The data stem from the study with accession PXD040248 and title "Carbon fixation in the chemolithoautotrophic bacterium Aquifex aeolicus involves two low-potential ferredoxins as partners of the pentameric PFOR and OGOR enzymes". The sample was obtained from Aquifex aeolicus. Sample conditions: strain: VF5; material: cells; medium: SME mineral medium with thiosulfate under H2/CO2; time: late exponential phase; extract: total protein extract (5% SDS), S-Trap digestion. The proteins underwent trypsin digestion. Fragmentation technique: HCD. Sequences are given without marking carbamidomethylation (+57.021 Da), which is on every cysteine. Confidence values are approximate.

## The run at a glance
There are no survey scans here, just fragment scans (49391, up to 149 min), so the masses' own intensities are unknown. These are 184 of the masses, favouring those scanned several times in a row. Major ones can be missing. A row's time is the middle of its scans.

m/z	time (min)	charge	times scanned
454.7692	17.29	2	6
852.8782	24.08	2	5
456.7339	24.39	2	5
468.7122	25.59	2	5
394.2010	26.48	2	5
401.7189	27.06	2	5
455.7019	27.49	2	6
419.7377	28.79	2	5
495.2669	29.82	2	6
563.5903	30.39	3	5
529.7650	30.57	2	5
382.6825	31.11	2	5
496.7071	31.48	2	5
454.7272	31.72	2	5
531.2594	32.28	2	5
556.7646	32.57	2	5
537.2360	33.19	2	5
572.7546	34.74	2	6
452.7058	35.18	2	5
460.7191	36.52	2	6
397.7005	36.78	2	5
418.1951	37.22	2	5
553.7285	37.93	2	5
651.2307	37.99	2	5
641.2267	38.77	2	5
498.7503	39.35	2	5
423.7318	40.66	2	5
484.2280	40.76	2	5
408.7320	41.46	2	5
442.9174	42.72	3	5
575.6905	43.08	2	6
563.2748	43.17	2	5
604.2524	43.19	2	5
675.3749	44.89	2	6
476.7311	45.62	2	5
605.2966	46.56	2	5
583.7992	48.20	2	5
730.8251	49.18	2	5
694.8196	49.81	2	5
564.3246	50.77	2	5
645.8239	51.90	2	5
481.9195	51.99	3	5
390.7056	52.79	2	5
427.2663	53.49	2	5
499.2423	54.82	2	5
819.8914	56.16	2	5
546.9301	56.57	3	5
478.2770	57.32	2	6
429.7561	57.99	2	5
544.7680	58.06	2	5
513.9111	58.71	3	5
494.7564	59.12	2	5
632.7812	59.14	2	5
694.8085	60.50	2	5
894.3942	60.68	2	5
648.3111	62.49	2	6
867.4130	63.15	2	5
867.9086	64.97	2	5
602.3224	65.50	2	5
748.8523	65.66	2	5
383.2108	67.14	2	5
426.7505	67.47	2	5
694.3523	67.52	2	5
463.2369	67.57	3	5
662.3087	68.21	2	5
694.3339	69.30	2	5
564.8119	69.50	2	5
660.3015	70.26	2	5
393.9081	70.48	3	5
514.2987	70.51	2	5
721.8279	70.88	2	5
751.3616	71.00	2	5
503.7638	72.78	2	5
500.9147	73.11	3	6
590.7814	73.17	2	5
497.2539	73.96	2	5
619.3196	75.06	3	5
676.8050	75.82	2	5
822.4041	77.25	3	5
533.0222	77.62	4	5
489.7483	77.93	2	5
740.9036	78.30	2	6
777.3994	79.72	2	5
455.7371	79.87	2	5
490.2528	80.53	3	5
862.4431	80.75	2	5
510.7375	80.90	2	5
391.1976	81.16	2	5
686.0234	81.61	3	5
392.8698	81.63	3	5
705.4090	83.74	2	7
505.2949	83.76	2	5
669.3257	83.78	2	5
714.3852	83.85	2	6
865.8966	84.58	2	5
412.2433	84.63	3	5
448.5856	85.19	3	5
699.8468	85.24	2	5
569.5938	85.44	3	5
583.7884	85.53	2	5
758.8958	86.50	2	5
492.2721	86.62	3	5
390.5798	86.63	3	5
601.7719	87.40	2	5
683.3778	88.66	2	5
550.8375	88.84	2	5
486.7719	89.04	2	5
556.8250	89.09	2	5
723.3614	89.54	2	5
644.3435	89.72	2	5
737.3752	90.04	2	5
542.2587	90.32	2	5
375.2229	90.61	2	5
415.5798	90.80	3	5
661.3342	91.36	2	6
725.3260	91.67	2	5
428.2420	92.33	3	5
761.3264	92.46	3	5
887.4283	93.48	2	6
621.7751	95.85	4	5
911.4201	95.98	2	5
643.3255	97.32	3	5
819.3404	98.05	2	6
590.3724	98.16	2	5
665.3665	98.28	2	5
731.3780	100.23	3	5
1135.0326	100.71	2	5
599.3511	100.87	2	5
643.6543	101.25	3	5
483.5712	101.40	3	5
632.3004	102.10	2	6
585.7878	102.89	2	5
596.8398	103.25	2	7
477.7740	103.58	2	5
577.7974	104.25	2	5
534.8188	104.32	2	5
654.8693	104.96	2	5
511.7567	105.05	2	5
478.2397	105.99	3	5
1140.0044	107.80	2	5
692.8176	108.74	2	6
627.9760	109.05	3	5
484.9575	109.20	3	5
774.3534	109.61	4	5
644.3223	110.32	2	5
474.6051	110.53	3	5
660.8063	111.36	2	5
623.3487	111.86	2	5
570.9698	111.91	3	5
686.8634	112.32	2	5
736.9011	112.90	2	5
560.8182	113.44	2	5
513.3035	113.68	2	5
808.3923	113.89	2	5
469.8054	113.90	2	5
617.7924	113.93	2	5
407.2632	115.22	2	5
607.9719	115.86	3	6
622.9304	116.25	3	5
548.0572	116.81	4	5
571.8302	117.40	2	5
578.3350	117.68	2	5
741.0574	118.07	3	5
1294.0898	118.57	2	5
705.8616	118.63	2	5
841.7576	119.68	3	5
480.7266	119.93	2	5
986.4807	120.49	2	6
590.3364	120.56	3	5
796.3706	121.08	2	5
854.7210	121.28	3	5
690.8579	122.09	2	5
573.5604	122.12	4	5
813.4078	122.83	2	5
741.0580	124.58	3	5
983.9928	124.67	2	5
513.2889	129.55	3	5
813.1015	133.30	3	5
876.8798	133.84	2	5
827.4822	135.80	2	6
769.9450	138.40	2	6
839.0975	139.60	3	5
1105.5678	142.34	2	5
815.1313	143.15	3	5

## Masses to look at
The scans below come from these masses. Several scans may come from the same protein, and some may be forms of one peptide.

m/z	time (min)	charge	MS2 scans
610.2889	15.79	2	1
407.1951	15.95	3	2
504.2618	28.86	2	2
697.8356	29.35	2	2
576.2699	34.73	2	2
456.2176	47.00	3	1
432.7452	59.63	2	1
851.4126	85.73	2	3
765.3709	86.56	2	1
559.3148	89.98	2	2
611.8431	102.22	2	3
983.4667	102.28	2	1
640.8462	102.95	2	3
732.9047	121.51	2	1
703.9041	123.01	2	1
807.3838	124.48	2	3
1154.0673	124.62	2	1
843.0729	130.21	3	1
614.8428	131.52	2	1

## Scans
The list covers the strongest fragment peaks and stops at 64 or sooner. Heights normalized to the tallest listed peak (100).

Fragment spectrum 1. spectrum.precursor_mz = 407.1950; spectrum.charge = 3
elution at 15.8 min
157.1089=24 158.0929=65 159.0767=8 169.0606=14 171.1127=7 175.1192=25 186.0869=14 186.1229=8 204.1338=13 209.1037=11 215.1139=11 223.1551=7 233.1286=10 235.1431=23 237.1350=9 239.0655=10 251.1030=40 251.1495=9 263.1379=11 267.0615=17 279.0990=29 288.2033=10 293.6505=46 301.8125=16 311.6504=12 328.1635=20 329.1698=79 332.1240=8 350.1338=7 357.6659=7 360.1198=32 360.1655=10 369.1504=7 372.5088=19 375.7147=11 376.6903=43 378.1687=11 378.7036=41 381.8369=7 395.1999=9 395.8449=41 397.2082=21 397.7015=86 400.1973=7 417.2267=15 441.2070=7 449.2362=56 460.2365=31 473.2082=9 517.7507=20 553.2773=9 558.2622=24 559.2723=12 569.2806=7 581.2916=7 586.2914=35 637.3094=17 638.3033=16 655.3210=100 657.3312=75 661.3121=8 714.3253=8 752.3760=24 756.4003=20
Ranking: {"NADYVAHGSTGK": "99%"}
From: Argininosuccinate synthase (argG, O67213)
Peak annotations:
158.09,a2
169.06,b2-NH3
186.09,b2
186.12,y2-H2O
204.13,y2
293.65,y6++
329.17,y7++
350.13,ADY internal
378.17,DYV internal
378.70,y8++
449.24,y5
460.24,y9++
517.75,y10++
586.29,y6
657.33,y7
756.40,y8

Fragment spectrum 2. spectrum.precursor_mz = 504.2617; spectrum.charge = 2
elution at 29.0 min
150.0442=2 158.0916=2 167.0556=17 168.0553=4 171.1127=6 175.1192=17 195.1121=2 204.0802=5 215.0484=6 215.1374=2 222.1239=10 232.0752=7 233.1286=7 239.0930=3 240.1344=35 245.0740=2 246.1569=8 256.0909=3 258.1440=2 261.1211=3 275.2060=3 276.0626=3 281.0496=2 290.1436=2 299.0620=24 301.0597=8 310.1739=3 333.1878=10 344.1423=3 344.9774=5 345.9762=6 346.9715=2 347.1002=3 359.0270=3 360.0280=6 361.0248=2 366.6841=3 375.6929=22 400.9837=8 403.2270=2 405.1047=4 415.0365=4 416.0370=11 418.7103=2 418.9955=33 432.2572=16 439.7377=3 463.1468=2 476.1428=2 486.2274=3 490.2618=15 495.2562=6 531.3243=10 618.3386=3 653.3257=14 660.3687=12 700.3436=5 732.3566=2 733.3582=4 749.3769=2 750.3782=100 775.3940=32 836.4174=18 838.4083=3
Ranking: {"EKPYSIDR": "99%"}
From: Argininosuccinate synthase (argG, O67213)
Peak annotations:
158.09,y1-NH3
175.12,y1
233.13,PY-CO internal
240.13,b2-H2O
258.14,b2
261.12,PY internal
290.14,y2
366.68,y6-H2O++
375.69,y6++
403.23,y3
439.74,y7++
490.26,y4
495.26,p-H2O++
653.33,y5
733.36,y6-NH3
750.38,y6
Further peaks fit a co-eluting peptide: ACDEVVGTR (2+), giving b2 232.08, y3 333.19, b3 347.10, y4 432.26, b4 476.14, y5 531.32, y6 660.37, y7 775.39

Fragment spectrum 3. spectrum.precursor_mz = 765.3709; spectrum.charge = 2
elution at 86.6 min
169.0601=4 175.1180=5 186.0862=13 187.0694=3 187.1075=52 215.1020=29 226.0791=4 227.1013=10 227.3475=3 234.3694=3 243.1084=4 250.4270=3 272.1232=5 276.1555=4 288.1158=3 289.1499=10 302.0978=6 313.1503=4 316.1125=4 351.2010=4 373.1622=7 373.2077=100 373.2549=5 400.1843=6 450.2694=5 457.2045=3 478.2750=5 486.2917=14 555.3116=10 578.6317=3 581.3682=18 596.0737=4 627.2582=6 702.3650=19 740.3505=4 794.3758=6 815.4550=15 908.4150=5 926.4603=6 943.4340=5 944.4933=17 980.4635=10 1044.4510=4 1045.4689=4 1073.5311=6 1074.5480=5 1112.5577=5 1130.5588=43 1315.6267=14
Ranking: {"DVGQGEELSEIPEK": "99%"}
From: Argininosuccinate synthase (argG, O67213)
Peak annotations:
169.06,GE-H2O internal
186.09,GQ internal
187.07,GE internal
187.11,a2
215.10,b2
227.10,PE internal
243.11,GQG internal
272.12,b3
276.16,y2
316.11,GEE internal
373.21,y3
400.18,b4
457.20,b5
486.29,y4
702.37,y6
815.46,y7
944.49,y8
1044.45,b10
1073.53,y9
1112.56,y10-H2O
1130.56,y10
1315.63,y12

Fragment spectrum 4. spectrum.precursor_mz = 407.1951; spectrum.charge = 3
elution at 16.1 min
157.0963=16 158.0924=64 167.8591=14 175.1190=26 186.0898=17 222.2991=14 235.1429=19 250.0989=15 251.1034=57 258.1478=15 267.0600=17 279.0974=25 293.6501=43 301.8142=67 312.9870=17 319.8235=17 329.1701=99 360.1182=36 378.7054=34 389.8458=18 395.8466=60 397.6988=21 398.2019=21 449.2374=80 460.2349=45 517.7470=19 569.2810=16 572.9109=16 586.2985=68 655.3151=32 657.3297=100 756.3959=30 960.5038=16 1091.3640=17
Same precursor as scan 1 and at about the same time. Shared peaks include that scan's y6, y6++, y7, y7++, y8, y8++, y9++ and y10++.
Ranking: {"NADYVAHGSTGK": "99%"}
From: Argininosuccinate synthase (argG, O67213)
Peak annotations:
158.09,a2
186.09,b2
251.10,DY-CO internal
279.10,DY internal
293.65,y6++
329.17,y7++
378.71,y8++
449.24,y5
460.23,y9++
517.75,y10++
586.30,y6
657.33,y7
756.40,y8

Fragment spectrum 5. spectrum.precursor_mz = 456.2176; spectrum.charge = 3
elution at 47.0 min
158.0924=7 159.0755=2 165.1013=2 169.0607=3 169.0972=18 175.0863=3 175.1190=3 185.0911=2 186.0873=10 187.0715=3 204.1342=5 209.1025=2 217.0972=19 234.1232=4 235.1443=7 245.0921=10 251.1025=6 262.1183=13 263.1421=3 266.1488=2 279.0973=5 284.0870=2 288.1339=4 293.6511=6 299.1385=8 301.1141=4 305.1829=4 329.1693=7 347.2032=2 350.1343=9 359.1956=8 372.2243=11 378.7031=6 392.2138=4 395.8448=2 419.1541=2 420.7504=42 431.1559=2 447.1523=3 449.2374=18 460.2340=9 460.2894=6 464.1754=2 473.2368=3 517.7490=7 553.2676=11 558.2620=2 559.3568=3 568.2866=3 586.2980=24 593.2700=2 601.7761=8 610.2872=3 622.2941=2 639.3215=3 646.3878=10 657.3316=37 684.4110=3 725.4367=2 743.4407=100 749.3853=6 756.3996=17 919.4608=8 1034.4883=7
Relative to scan 4, this peptide measures about 147.07 Da heavier. Shared peaks include scan 4's y6, y6++, y7, y7++, y8, y8++, y9++ and y10++.
Ranking: {"FNADYVAHGSTGK": "99%"}
From: Argininosuccinate synthase (argG, O67213)
Peak annotations:
204.13,y2
234.12,a2
245.09,b2-NH3
262.12,b2
293.65,y6++
301.11,NAD internal
305.18,y3
329.17,y7++
350.13,ADY internal
378.70,y8++
392.21,y4
431.16,b4-NH3
449.24,y5
460.23,y9++
464.18,NADY internal
517.75,y10++
553.27,y11++
568.29,y6-H2O
586.30,y6
610.29,y12++
639.32,y7-H2O
657.33,y7
756.40,y8
919.46,y9
1034.49,y10

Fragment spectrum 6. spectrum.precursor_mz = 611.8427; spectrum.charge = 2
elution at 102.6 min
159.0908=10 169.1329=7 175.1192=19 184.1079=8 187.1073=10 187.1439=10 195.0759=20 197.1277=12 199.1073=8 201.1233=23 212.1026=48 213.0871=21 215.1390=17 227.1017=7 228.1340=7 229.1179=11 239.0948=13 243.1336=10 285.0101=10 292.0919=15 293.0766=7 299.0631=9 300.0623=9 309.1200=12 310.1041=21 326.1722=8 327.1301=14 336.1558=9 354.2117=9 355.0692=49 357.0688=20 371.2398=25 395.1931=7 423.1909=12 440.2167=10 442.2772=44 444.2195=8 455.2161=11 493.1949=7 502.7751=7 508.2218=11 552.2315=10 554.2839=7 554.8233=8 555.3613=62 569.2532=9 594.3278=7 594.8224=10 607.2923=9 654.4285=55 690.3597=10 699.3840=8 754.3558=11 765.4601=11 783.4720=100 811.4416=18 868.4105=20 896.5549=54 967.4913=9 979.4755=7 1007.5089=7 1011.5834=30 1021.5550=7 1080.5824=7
Ranking: {"NPDIEVLAPVR": "99%"}
From: Argininosuccinate synthase (argG, O67213)
Peak annotations:
169.13,PV-CO internal
175.12,y1
184.11,a2
195.08,b2-NH3
197.13,PV internal
201.12,DI-CO internal
212.10,b2
213.09,PD internal
215.14,IE-CO internal
229.12,DI internal
243.13,IE internal
309.12,b3-H2O
310.10,b3-NH3
326.17,PDI internal
327.13,b3
354.21,y3-NH3
371.24,y3
423.19,b4-NH3
440.22,b4
442.28,y4
455.22,PDIE internal
552.23,b5-NH3
554.28,PDIEV internal
554.82,y10++
555.36,y5
569.25,b5
654.43,y6
765.46,y7-H2O
783.47,y7
896.55,y8
1011.58,y9

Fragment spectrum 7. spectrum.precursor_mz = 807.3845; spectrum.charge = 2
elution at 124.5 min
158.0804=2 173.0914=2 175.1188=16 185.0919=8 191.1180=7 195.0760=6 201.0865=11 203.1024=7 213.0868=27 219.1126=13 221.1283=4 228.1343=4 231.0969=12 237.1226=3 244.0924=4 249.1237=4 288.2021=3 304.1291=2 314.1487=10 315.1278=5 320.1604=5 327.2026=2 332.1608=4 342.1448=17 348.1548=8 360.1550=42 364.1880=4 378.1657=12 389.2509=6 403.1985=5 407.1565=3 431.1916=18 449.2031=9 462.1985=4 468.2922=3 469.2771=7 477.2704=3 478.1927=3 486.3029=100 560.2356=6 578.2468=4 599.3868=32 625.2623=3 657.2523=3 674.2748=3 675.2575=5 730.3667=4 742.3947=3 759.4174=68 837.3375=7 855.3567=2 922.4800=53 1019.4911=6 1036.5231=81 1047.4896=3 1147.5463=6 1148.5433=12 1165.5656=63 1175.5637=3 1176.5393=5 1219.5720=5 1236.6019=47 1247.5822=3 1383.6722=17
Ranking: {"ETFAENYCLPTLR": "99%"}
From: Argininosuccinate synthase (argG, O67213)
Peak annotations:
173.09,AE-CO internal
175.12,y1
191.12,FA-CO internal
201.09,AE internal
203.10,a2
213.09,b2-H2O
219.11,FA internal
221.13,TF-CO internal
231.10,b2
244.09,EN internal
249.12,TF internal
288.20,y2
315.13,AEN internal
320.16,TFA internal
348.15,FAE internal
360.16,b3-H2O
378.17,b3
389.25,y3
407.16,ENY internal
431.19,b4-H2O
449.20,b4
462.20,FAEN internal
468.29,y4-H2O
469.28,y4-NH3
478.19,AENY internal
486.30,y4
560.24,b5-H2O
578.25,b5
599.39,y5
674.27,b6-H2O
675.26,b6-NH3
742.39,y6-NH3
759.42,y6
837.34,b7-H2O
855.36,b7
922.48,y7
1019.49,y8-NH3
1036.52,y8
1147.55,y9-H2O
1148.54,y9-NH3
1165.57,y9
1219.57,y10-NH3
1236.60,y10
1383.67,y11

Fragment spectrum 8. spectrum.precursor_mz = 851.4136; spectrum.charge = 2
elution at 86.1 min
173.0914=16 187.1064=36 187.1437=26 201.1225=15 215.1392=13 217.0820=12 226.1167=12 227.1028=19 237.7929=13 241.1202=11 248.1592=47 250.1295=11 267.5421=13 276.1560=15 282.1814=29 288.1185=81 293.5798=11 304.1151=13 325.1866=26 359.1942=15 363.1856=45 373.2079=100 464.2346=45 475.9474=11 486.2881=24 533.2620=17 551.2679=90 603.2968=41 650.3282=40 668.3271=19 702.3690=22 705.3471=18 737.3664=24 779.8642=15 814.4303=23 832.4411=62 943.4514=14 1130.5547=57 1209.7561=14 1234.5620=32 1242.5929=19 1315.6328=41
Against scan 3, this peptide measures about 172.09 Da heavier. Shared peaks include scan 3's y2, y3, y4, y6, y10 and y12.
Ranking: {"TADVGQGEELSEIPEK": "99%"}
From: Argininosuccinate synthase (argG, O67213)
Peak annotations:
173.09,b2
276.16,y2
288.12,b3
373.21,y3
464.23,y8-NH3++
486.29,y4
702.37,y6
1130.55,y10
1315.63,y12

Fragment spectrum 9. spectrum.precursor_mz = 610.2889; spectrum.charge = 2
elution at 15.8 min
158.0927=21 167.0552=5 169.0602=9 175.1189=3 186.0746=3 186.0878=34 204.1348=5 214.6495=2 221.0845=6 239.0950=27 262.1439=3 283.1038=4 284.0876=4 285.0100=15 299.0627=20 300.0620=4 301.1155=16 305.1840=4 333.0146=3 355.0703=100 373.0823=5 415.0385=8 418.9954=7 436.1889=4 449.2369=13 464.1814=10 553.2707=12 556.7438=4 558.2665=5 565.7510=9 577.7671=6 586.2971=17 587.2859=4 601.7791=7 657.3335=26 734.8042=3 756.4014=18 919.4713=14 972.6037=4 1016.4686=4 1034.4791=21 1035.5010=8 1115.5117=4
The same neutral mass as scan 1, in a different charge state and at about the same time. Shared peaks include scan 1's b2, y2, y5, y6, y7 and y8.
Ranking: {"NADYVAHGSTGK": "99%"}
From: Argininosuccinate synthase (argG, O67213)
Peak annotations:
158.09,a2
169.06,b2-NH3
186.09,b2
204.13,y2
283.10,b3-H2O
284.09,b3-NH3
301.12,b3
305.18,y3
449.24,y5
464.18,b4
553.27,y11++
586.30,y6
601.78,p-NH3++
657.33,y7
756.40,y8
919.47,y9

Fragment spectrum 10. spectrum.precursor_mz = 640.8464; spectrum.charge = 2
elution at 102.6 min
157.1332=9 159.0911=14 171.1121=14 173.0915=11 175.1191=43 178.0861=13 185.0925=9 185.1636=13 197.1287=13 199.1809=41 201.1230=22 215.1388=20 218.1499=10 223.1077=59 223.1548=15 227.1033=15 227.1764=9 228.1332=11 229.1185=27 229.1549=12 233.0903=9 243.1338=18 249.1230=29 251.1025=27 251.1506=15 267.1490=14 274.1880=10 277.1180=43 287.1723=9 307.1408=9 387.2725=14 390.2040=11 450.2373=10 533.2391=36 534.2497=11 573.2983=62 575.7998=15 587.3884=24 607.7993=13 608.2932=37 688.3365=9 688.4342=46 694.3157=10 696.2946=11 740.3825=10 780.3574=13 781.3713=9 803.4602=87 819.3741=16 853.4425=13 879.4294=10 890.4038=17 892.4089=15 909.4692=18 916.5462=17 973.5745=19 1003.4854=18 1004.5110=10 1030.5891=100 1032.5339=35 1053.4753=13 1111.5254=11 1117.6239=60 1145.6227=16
Ranking: {"YSGGLDTSIIVR": "99%"}
From: Argininosuccinate synthase (argG, O67213)
Peak annotations:
175.12,y1
223.11,a2
228.13,GGL internal
233.09,b2-H2O
251.10,b2
274.19,y2
387.27,y3
587.39,y5
688.43,y6
803.46,y7
916.55,y8
973.57,y9
1030.59,y10
1117.62,y11

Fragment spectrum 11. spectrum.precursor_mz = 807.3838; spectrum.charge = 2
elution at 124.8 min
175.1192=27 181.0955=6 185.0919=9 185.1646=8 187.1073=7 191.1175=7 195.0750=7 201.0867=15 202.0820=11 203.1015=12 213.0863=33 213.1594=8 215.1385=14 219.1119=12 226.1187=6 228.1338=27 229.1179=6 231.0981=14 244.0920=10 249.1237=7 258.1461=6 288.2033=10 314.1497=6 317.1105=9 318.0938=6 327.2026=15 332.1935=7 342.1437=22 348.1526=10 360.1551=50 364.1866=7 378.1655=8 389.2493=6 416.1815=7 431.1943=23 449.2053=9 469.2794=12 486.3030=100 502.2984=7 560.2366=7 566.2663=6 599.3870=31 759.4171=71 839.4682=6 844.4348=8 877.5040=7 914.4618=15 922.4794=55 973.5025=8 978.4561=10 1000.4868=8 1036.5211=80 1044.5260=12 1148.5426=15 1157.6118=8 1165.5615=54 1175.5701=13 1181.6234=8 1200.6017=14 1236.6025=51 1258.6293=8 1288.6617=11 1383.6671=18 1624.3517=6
Same precursor as scan 7 and at about the same time. Shared peaks include that scan's y4, y5, y6, y7, y8, y9, y10 and y11.
Ranking: {"ETFAENYCLPTLR": "99%"}
From: Argininosuccinate synthase (argG, O67213)
Peak annotations:
175.12,y1
191.12,FA-CO internal
201.09,AE internal
203.10,a2
213.09,b2-H2O
215.14,TL internal
219.11,FA internal
231.10,b2
244.09,EN internal
249.12,TF internal
288.20,y2
348.15,FAE internal
360.16,b3-H2O
378.17,b3
389.25,y3
431.19,b4-H2O
449.21,b4
469.28,y4-NH3
486.30,y4
560.24,b5-H2O
599.39,y5
759.42,y6
922.48,y7
1036.52,y8
1148.54,y9-NH3
1165.56,y9
1236.60,y10
1383.67,y11

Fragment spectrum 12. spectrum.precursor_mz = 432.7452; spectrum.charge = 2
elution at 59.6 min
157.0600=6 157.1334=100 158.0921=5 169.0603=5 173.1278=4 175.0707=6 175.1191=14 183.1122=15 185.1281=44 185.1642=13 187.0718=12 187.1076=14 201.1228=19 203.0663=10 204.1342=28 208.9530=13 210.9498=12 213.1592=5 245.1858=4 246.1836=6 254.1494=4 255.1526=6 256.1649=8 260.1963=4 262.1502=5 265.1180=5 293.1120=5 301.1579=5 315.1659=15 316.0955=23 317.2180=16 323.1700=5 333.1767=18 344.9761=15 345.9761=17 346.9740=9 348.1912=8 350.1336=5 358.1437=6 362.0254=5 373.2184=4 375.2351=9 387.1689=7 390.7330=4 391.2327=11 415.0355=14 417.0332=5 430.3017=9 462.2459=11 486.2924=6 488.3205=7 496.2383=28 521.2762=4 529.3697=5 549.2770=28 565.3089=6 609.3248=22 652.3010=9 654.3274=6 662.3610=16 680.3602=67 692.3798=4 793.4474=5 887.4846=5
Ranking: {"ALALYEGK": "99%"}
From: Argininosuccinate synthase (argG, O67213)
Peak annotations:
157.13,a2
169.06,EG-H2O internal
185.13,b2
187.07,EG internal
187.11,y2-NH3
204.13,y2
256.16,b3
265.12,YE-CO internal
293.11,YE internal
315.17,y3-H2O
333.18,y3
348.19,ALY internal
350.13,YEG internal
496.24,y4
609.32,y5
680.36,y6
793.45,y7

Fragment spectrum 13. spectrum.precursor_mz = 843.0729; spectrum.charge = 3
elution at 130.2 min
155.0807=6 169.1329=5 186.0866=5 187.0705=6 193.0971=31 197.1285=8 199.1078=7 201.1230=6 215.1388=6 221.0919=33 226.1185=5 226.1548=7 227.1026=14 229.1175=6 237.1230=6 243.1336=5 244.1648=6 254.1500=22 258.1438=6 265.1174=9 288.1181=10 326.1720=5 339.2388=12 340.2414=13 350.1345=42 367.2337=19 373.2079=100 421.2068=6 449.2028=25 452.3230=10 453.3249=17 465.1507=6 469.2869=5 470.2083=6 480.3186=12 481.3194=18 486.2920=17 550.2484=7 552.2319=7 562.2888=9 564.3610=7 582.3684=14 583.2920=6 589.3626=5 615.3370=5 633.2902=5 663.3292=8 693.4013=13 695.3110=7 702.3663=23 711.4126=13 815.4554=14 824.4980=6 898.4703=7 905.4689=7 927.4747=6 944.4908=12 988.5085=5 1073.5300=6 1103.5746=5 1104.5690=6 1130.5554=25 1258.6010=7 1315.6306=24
Compared with scan 8, this peptide measures about 825.38 Da heavier. The peaks in common include that scan's y3, y4, y6, y10 and y12.
Ranking: {"GYEVITYTADVGQGEELSEIPEK": "99%"}
From: Argininosuccinate synthase (argG, O67213)
Peak annotations:
186.09,GQ internal
187.07,AD internal
193.10,a2
197.13,IT-H2O internal
199.11,PE-CO internal
201.12,LS internal
215.14,IT internal
221.09,b2
227.10,PE internal
229.12,EV internal
237.12,TY-CO internal
243.13,EL internal
258.14,y2-H2O
265.12,TY internal
288.12,TAD internal
350.13,b3
373.21,y3
421.21,a4
449.20,b4
486.29,y4
562.29,b5
615.34,y5
663.33,b6
702.37,y6
815.46,y7
927.47,y8-NH3
944.49,y8
1073.53,y9
1130.56,y10
1258.60,y11
1315.63,y12

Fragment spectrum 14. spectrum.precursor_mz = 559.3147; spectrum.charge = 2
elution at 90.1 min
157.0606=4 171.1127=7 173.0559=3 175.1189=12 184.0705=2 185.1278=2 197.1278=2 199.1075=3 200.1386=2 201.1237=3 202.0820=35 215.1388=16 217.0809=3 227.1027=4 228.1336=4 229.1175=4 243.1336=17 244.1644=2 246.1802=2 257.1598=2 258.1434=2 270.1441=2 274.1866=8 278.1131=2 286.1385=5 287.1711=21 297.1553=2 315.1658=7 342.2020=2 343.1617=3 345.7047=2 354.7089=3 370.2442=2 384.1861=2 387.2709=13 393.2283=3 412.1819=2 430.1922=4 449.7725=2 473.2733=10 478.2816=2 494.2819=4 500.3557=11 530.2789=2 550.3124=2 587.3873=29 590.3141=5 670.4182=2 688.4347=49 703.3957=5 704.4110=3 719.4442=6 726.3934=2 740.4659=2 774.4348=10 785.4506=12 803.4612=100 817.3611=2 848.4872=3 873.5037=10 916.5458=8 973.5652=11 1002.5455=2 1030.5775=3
Against scan 10, the neutral mass is about 163.06 Da lighter. Recurring here: scan 10's y1, y2, y3, y5, y6, y7, y8 and y9.
Ranking: {"SGGLDTSIIVR": "99%"}
From: Argininosuccinate synthase (argG, O67213)
Peak annotations:
171.11,GL internal
175.12,y1
184.07,b3-H2O
201.12,SI internal
202.08,b3
217.08,DT internal
228.13,GGL internal
229.12,LD internal
257.16,y2-NH3
274.19,y2
286.14,GLD internal
287.17,a4
297.16,b4-H2O
315.17,b4
343.16,GGLD internal
370.24,y3-NH3
387.27,y3
393.23,y7-H2O++
412.18,b5-H2O
430.19,b5
449.77,y8-H2O++
478.28,y9-H2O++
500.36,y4
550.31,p-H2O++
587.39,y5
670.42,y6-H2O
688.43,y6
785.45,y7-H2O
803.46,y7
916.55,y8
973.57,y9

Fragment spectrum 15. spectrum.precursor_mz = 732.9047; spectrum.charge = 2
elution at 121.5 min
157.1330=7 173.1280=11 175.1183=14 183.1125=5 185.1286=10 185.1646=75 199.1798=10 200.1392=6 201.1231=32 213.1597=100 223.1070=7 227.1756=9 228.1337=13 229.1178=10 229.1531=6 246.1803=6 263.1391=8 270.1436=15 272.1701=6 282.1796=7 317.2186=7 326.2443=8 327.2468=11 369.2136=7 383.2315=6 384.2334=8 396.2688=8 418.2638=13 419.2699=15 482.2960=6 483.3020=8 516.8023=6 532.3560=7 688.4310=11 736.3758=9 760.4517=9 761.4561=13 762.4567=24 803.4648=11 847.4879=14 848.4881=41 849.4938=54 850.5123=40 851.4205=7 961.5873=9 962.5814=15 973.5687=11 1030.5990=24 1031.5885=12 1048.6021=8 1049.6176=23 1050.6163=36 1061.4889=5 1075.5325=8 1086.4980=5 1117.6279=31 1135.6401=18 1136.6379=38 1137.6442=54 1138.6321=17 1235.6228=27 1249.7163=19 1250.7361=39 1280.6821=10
Relative to scan 10, the neutral mass is about 184.12 Da heavier. Recurring here: scan 10's y1, y6, y7, y9, y10 and y11.
Ranking: {"LAYSGGLDTSIIVR": "90%"}
From: Argininosuccinate synthase (argG, O67213)
Peak annotations:
157.13,a2
175.12,y1
185.13,b2
688.43,y6
803.46,y7
973.57,y9
1030.60,y10
1117.63,y11
1280.68,y12

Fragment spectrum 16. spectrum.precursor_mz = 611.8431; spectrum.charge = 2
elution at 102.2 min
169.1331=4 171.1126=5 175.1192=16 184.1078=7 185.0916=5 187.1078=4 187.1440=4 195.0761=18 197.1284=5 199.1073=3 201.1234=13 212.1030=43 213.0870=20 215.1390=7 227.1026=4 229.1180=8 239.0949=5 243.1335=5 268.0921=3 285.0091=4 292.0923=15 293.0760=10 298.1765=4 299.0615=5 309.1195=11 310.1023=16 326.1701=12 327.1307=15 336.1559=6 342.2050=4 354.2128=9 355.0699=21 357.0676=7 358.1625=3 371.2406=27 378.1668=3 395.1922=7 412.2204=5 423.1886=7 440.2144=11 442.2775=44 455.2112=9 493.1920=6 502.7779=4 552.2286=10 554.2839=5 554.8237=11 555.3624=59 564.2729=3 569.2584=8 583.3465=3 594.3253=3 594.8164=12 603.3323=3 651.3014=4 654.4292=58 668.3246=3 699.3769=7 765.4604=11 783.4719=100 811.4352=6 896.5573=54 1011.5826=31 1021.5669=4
Same precursor as scan 6 and at about the same time. The peaks in common include scan 6's y3, y4, y5, y6, y7, y8, y9 and y10++.
Ranking: {"NPDIEVLAPVR": "99%"}
From: Argininosuccinate synthase (argG, O67213)
Peak annotations:
169.13,PV-CO internal
175.12,y1
184.11,a2
185.09,PD-CO internal
195.08,b2-NH3
197.13,PV internal
201.12,DI-CO internal
212.10,b2
213.09,PD internal
215.14,IE-CO internal
229.12,DI internal
243.13,IE internal
309.12,b3-H2O
310.10,b3-NH3
326.17,PDI internal
327.13,b3
342.21,IEV internal
354.21,y3-NH3
358.16,DIE internal
371.24,y3
412.22,a4
423.19,b4-NH3
440.21,b4
442.28,y4
455.21,PDIE internal
552.23,b5-NH3
554.28,PDIEV internal
554.82,y10++
555.36,y5
569.26,b5
603.33,p-NH3++
651.30,b6-NH3
654.43,y6
668.32,b6
765.46,y7-H2O
783.47,y7
896.56,y8
1011.58,y9

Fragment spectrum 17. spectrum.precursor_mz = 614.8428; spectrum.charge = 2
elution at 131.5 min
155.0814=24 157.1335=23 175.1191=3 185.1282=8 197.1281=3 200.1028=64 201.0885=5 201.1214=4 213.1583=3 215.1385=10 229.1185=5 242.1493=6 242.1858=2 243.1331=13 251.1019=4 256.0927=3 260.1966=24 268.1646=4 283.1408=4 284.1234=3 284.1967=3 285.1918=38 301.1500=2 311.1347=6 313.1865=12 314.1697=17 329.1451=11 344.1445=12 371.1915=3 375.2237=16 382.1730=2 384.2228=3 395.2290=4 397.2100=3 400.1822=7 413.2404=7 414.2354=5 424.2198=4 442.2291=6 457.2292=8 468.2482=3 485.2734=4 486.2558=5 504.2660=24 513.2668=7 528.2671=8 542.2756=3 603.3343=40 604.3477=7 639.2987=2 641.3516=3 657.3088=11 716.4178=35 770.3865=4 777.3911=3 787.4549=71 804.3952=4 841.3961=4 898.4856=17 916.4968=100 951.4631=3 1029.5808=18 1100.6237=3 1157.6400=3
Ranking: {"AGAIEAIVEDLK": "99%"}
From: Argininosuccinate synthase (argG, O67213)
Peak annotations:
157.13,AI-CO internal
185.13,AI internal
200.10,b3
201.09,EA internal
201.12,VE-CO internal
213.16,IV internal
215.14,IE-CO internal
229.12,VE internal
242.15,GAI internal
242.19,y2-H2O
243.13,IE internal
260.20,y2
284.20,AIV internal
285.19,a4
313.19,b4
314.17,AIE internal
344.14,VED internal
371.19,GAIE internal
375.22,y3
413.24,EAIV internal
414.24,a5
424.22,b5-H2O
442.23,b5
457.23,IVED internal
485.27,a6
486.26,y4-H2O
504.27,y4
513.27,b6
603.33,y5
716.42,y6
787.45,y7
898.49,y8-H2O
916.50,y8
1029.58,y9
1100.62,y10
1157.64,y11

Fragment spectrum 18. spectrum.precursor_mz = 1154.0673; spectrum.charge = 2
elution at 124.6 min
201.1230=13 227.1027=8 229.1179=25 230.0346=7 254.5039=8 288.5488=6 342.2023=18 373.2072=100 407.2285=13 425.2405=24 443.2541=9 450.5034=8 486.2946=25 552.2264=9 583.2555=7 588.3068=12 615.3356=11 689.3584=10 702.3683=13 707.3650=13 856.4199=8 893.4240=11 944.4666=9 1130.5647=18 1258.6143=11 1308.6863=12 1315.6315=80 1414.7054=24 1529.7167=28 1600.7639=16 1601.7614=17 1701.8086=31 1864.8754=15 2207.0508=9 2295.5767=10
Relative to scan 13, this peptide measures about 220.08 Da lighter. Shared peaks include scan 13's y3, y4, y5, y6, y10, y11 and y12. Shifted by that mass: scan 13's b5 to 342.20 (b3 here), b6 to 443.25 (b4 here).
Ranking: {"EVITYTADVGQGEELSEIPEK": "99%"}
From: Argininosuccinate synthase (argG, O67213)
Peak annotations:
201.12,a2
227.10,PE internal
229.12,b2
342.20,b3
373.21,y3
425.24,b4-H2O
443.25,b4
486.29,y4
588.31,b5-H2O
615.34,y5
689.36,b6-H2O
702.37,y6
707.37,b6
893.42,b8
1130.56,y10
1258.61,y11
1315.63,y12
1414.71,y13
1529.72,y14
1600.76,y15
1601.76,y15 iso1
1701.81,y16
1864.88,y17

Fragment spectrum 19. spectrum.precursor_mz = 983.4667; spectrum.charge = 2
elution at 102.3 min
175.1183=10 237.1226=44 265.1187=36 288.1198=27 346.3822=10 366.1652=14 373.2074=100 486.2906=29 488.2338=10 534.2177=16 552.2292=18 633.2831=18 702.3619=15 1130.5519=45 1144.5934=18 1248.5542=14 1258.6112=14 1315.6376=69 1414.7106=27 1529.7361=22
Against scan 8, this peptide measures about 264.11 Da heavier. The peaks in common include scan 8's y3, y4, y6, y10 and y12. Moved by the same mass: that scan's b3 to 552.23 (b5 here).
Ranking: {"TYTADVGQGEELSEIPEK": "99%"}
From: Argininosuccinate synthase (argG, O67213)
Peak annotations:
237.12,a2
265.12,b2
288.12,TAD internal
366.17,b3
373.21,y3
486.29,y4
534.22,b5-H2O
552.23,b5
633.28,b6-H2O
702.36,y6
1130.55,y10
1258.61,y11
1315.64,y12
1414.71,y13
1529.74,y14

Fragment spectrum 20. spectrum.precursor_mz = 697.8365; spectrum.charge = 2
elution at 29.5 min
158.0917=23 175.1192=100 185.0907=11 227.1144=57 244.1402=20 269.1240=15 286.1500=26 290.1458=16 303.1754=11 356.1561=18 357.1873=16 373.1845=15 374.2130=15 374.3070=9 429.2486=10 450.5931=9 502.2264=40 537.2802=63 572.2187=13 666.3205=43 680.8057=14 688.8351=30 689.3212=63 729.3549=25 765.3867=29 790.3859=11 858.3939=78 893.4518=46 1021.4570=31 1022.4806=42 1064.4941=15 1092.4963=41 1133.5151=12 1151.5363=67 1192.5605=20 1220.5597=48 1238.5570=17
Ranking: {"SREEQVEYAQR": "99%"}
From: Argininosuccinate synthase (argG, O67213)
Peak annotations:
158.09,y1-NH3
175.12,y1
227.11,b2-NH3
244.14,b2
286.15,y2-NH3
303.18,y2
356.16,b3-NH3
357.19,y3-NH3
373.18,b3
374.21,y3
502.23,b4
537.28,y4
666.32,y5
688.84,p-H2O++
689.32,p-NH3++
729.35,b6
765.39,y6
858.39,b7
893.45,y7
1021.46,b8
1022.48,y8
1064.49,a9
1092.50,b9
1133.52,y9-H2O
1151.54,y9
1192.56,a10
1220.56,b10

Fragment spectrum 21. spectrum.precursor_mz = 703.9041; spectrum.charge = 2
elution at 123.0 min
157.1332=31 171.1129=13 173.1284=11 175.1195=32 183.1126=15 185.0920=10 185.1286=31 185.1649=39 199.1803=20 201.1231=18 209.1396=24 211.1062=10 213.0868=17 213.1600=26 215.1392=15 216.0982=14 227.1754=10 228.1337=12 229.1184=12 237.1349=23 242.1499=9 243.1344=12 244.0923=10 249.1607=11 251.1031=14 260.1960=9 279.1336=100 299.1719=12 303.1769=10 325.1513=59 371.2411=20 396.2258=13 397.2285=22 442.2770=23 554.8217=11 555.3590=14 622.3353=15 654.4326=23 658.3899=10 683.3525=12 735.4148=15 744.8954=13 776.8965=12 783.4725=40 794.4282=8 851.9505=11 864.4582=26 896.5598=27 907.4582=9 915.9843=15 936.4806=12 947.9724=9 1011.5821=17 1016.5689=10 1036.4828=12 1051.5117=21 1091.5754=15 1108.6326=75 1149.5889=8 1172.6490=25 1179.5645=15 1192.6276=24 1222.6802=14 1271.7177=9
Compared with scan 16, this peptide measures about 184.12 Da heavier. Shared peaks include that scan's y3, y4, y5, y6, y7, y8, y9 and y10++. Moved by the same mass: scan 16's b2 to 396.23 (b4 here).
Ranking: {"ALNPDIEVLAPVR": "99%"}
From: Argininosuccinate synthase (argG, O67213)
Peak annotations:
157.13,a2
175.12,y1
185.13,b2
299.17,b3
371.24,y3
396.23,b4
442.28,y4
554.82,y10++
555.36,y5
654.43,y6
783.47,y7
896.56,y8
1011.58,y9
1108.63,y10
1222.68,y11

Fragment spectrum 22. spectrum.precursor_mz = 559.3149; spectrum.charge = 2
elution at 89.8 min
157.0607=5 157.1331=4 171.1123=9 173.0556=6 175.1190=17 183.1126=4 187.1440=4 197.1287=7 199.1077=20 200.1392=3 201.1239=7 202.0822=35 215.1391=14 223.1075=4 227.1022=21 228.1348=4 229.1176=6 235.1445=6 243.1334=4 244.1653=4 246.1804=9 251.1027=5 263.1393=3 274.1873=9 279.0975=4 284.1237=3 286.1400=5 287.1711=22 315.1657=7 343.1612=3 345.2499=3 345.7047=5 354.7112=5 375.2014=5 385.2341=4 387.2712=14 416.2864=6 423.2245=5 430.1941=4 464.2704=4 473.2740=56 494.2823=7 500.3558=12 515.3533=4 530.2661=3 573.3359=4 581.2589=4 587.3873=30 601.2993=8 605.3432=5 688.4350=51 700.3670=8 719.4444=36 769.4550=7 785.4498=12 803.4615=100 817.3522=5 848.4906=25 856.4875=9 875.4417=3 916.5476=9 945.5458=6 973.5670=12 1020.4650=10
The same precursor as scan 14 and at about the same time. The peaks in common include that scan's y2, y3, y4, y5, y6, y7, y8 and y9.
Ranking: {"SGGLDTSIIVR": "99%"}
From: Argininosuccinate synthase (argG, O67213)
Peak annotations:
171.11,GL internal
175.12,y1
183.11,SI-H2O internal
201.12,SI internal
202.08,b3
228.13,GGL internal
229.12,LD internal
274.19,y2
286.14,GLD internal
287.17,a4
315.17,b4
343.16,GGLD internal
387.27,y3
430.19,b5
500.36,y4
587.39,y5
688.44,y6
785.45,y7-H2O
803.46,y7
916.55,y8
973.57,y9

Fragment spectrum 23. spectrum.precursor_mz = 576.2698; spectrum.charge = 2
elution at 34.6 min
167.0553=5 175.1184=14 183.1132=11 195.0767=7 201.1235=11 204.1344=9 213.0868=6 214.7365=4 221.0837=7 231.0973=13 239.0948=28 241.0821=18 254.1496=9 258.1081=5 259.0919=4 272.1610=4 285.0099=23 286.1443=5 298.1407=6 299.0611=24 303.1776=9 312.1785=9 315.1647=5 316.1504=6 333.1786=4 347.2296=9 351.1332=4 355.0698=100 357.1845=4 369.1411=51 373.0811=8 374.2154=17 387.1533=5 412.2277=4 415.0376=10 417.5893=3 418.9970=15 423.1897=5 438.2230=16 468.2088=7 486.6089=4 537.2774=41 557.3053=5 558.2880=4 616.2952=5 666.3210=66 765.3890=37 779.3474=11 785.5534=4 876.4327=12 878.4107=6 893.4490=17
Relative to scan 20, the neutral mass is about 243.13 Da lighter. Recurring here: scan 20's y1, y2, y3, y4, y5, y6 and y7. Moved by the same mass: that scan's b4 to 259.09 (b2 here).
Ranking: {"EEQVEYAQR": "99%"}
From: Argininosuccinate synthase (argG, O67213)
Peak annotations:
175.12,y1
231.10,a2
241.08,b2-H2O
258.11,EQ internal
259.09,b2
303.18,y2
357.18,y3-NH3
369.14,b3-H2O
374.22,y3
387.15,b3
438.22,y7-H2O++
468.21,b4-H2O
537.28,y4
666.32,y5
765.39,y6
893.45,y7

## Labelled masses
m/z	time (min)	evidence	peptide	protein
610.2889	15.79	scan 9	NADYVAHGSTGK	argG
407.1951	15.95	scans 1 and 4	NADYVAHGSTGK	argG
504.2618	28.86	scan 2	EKPYSIDR	argG
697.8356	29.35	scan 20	SREEQVEYAQR	argG
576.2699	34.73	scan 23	EEQVEYAQR	argG
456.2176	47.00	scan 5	FNADYVAHGSTGK	argG
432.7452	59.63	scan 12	ALALYEGK	argG
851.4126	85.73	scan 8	TADVGQGEELSEIPEK	argG
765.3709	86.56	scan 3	DVGQGEELSEIPEK	argG
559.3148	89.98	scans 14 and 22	SGGLDTSIIVR	argG
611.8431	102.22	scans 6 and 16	NPDIEVLAPVR	argG
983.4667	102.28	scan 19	TYTADVGQGEELSEIPEK	argG
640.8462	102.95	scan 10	YSGGLDTSIIVR	argG
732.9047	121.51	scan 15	LAYSGGLDTSIIVR	argG
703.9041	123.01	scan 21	ALNPDIEVLAPVR	argG
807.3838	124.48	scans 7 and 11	ETFAENYCLPTLR	argG
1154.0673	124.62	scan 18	EVITYTADVGQGEELSEIPEK	argG
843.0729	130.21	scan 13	GYEVITYTADVGQGEELSEIPEK	argG
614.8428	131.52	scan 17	AGAIEAIVEDLK	argG

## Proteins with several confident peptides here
- Scans 1, 2, 3, 4, 5, 6, 7, 8, 9, 10, 11, 12, 13, 14, 15, 16, 17, 18, 19, 20, 21, 22 and 23: 18 peptides of Argininosuccinate synthase (argG, O67213). These scans cover residues 8-21, 27-49, 53-85, 108-120, 133-145, 151-161 and 171-178 of its 401 residues.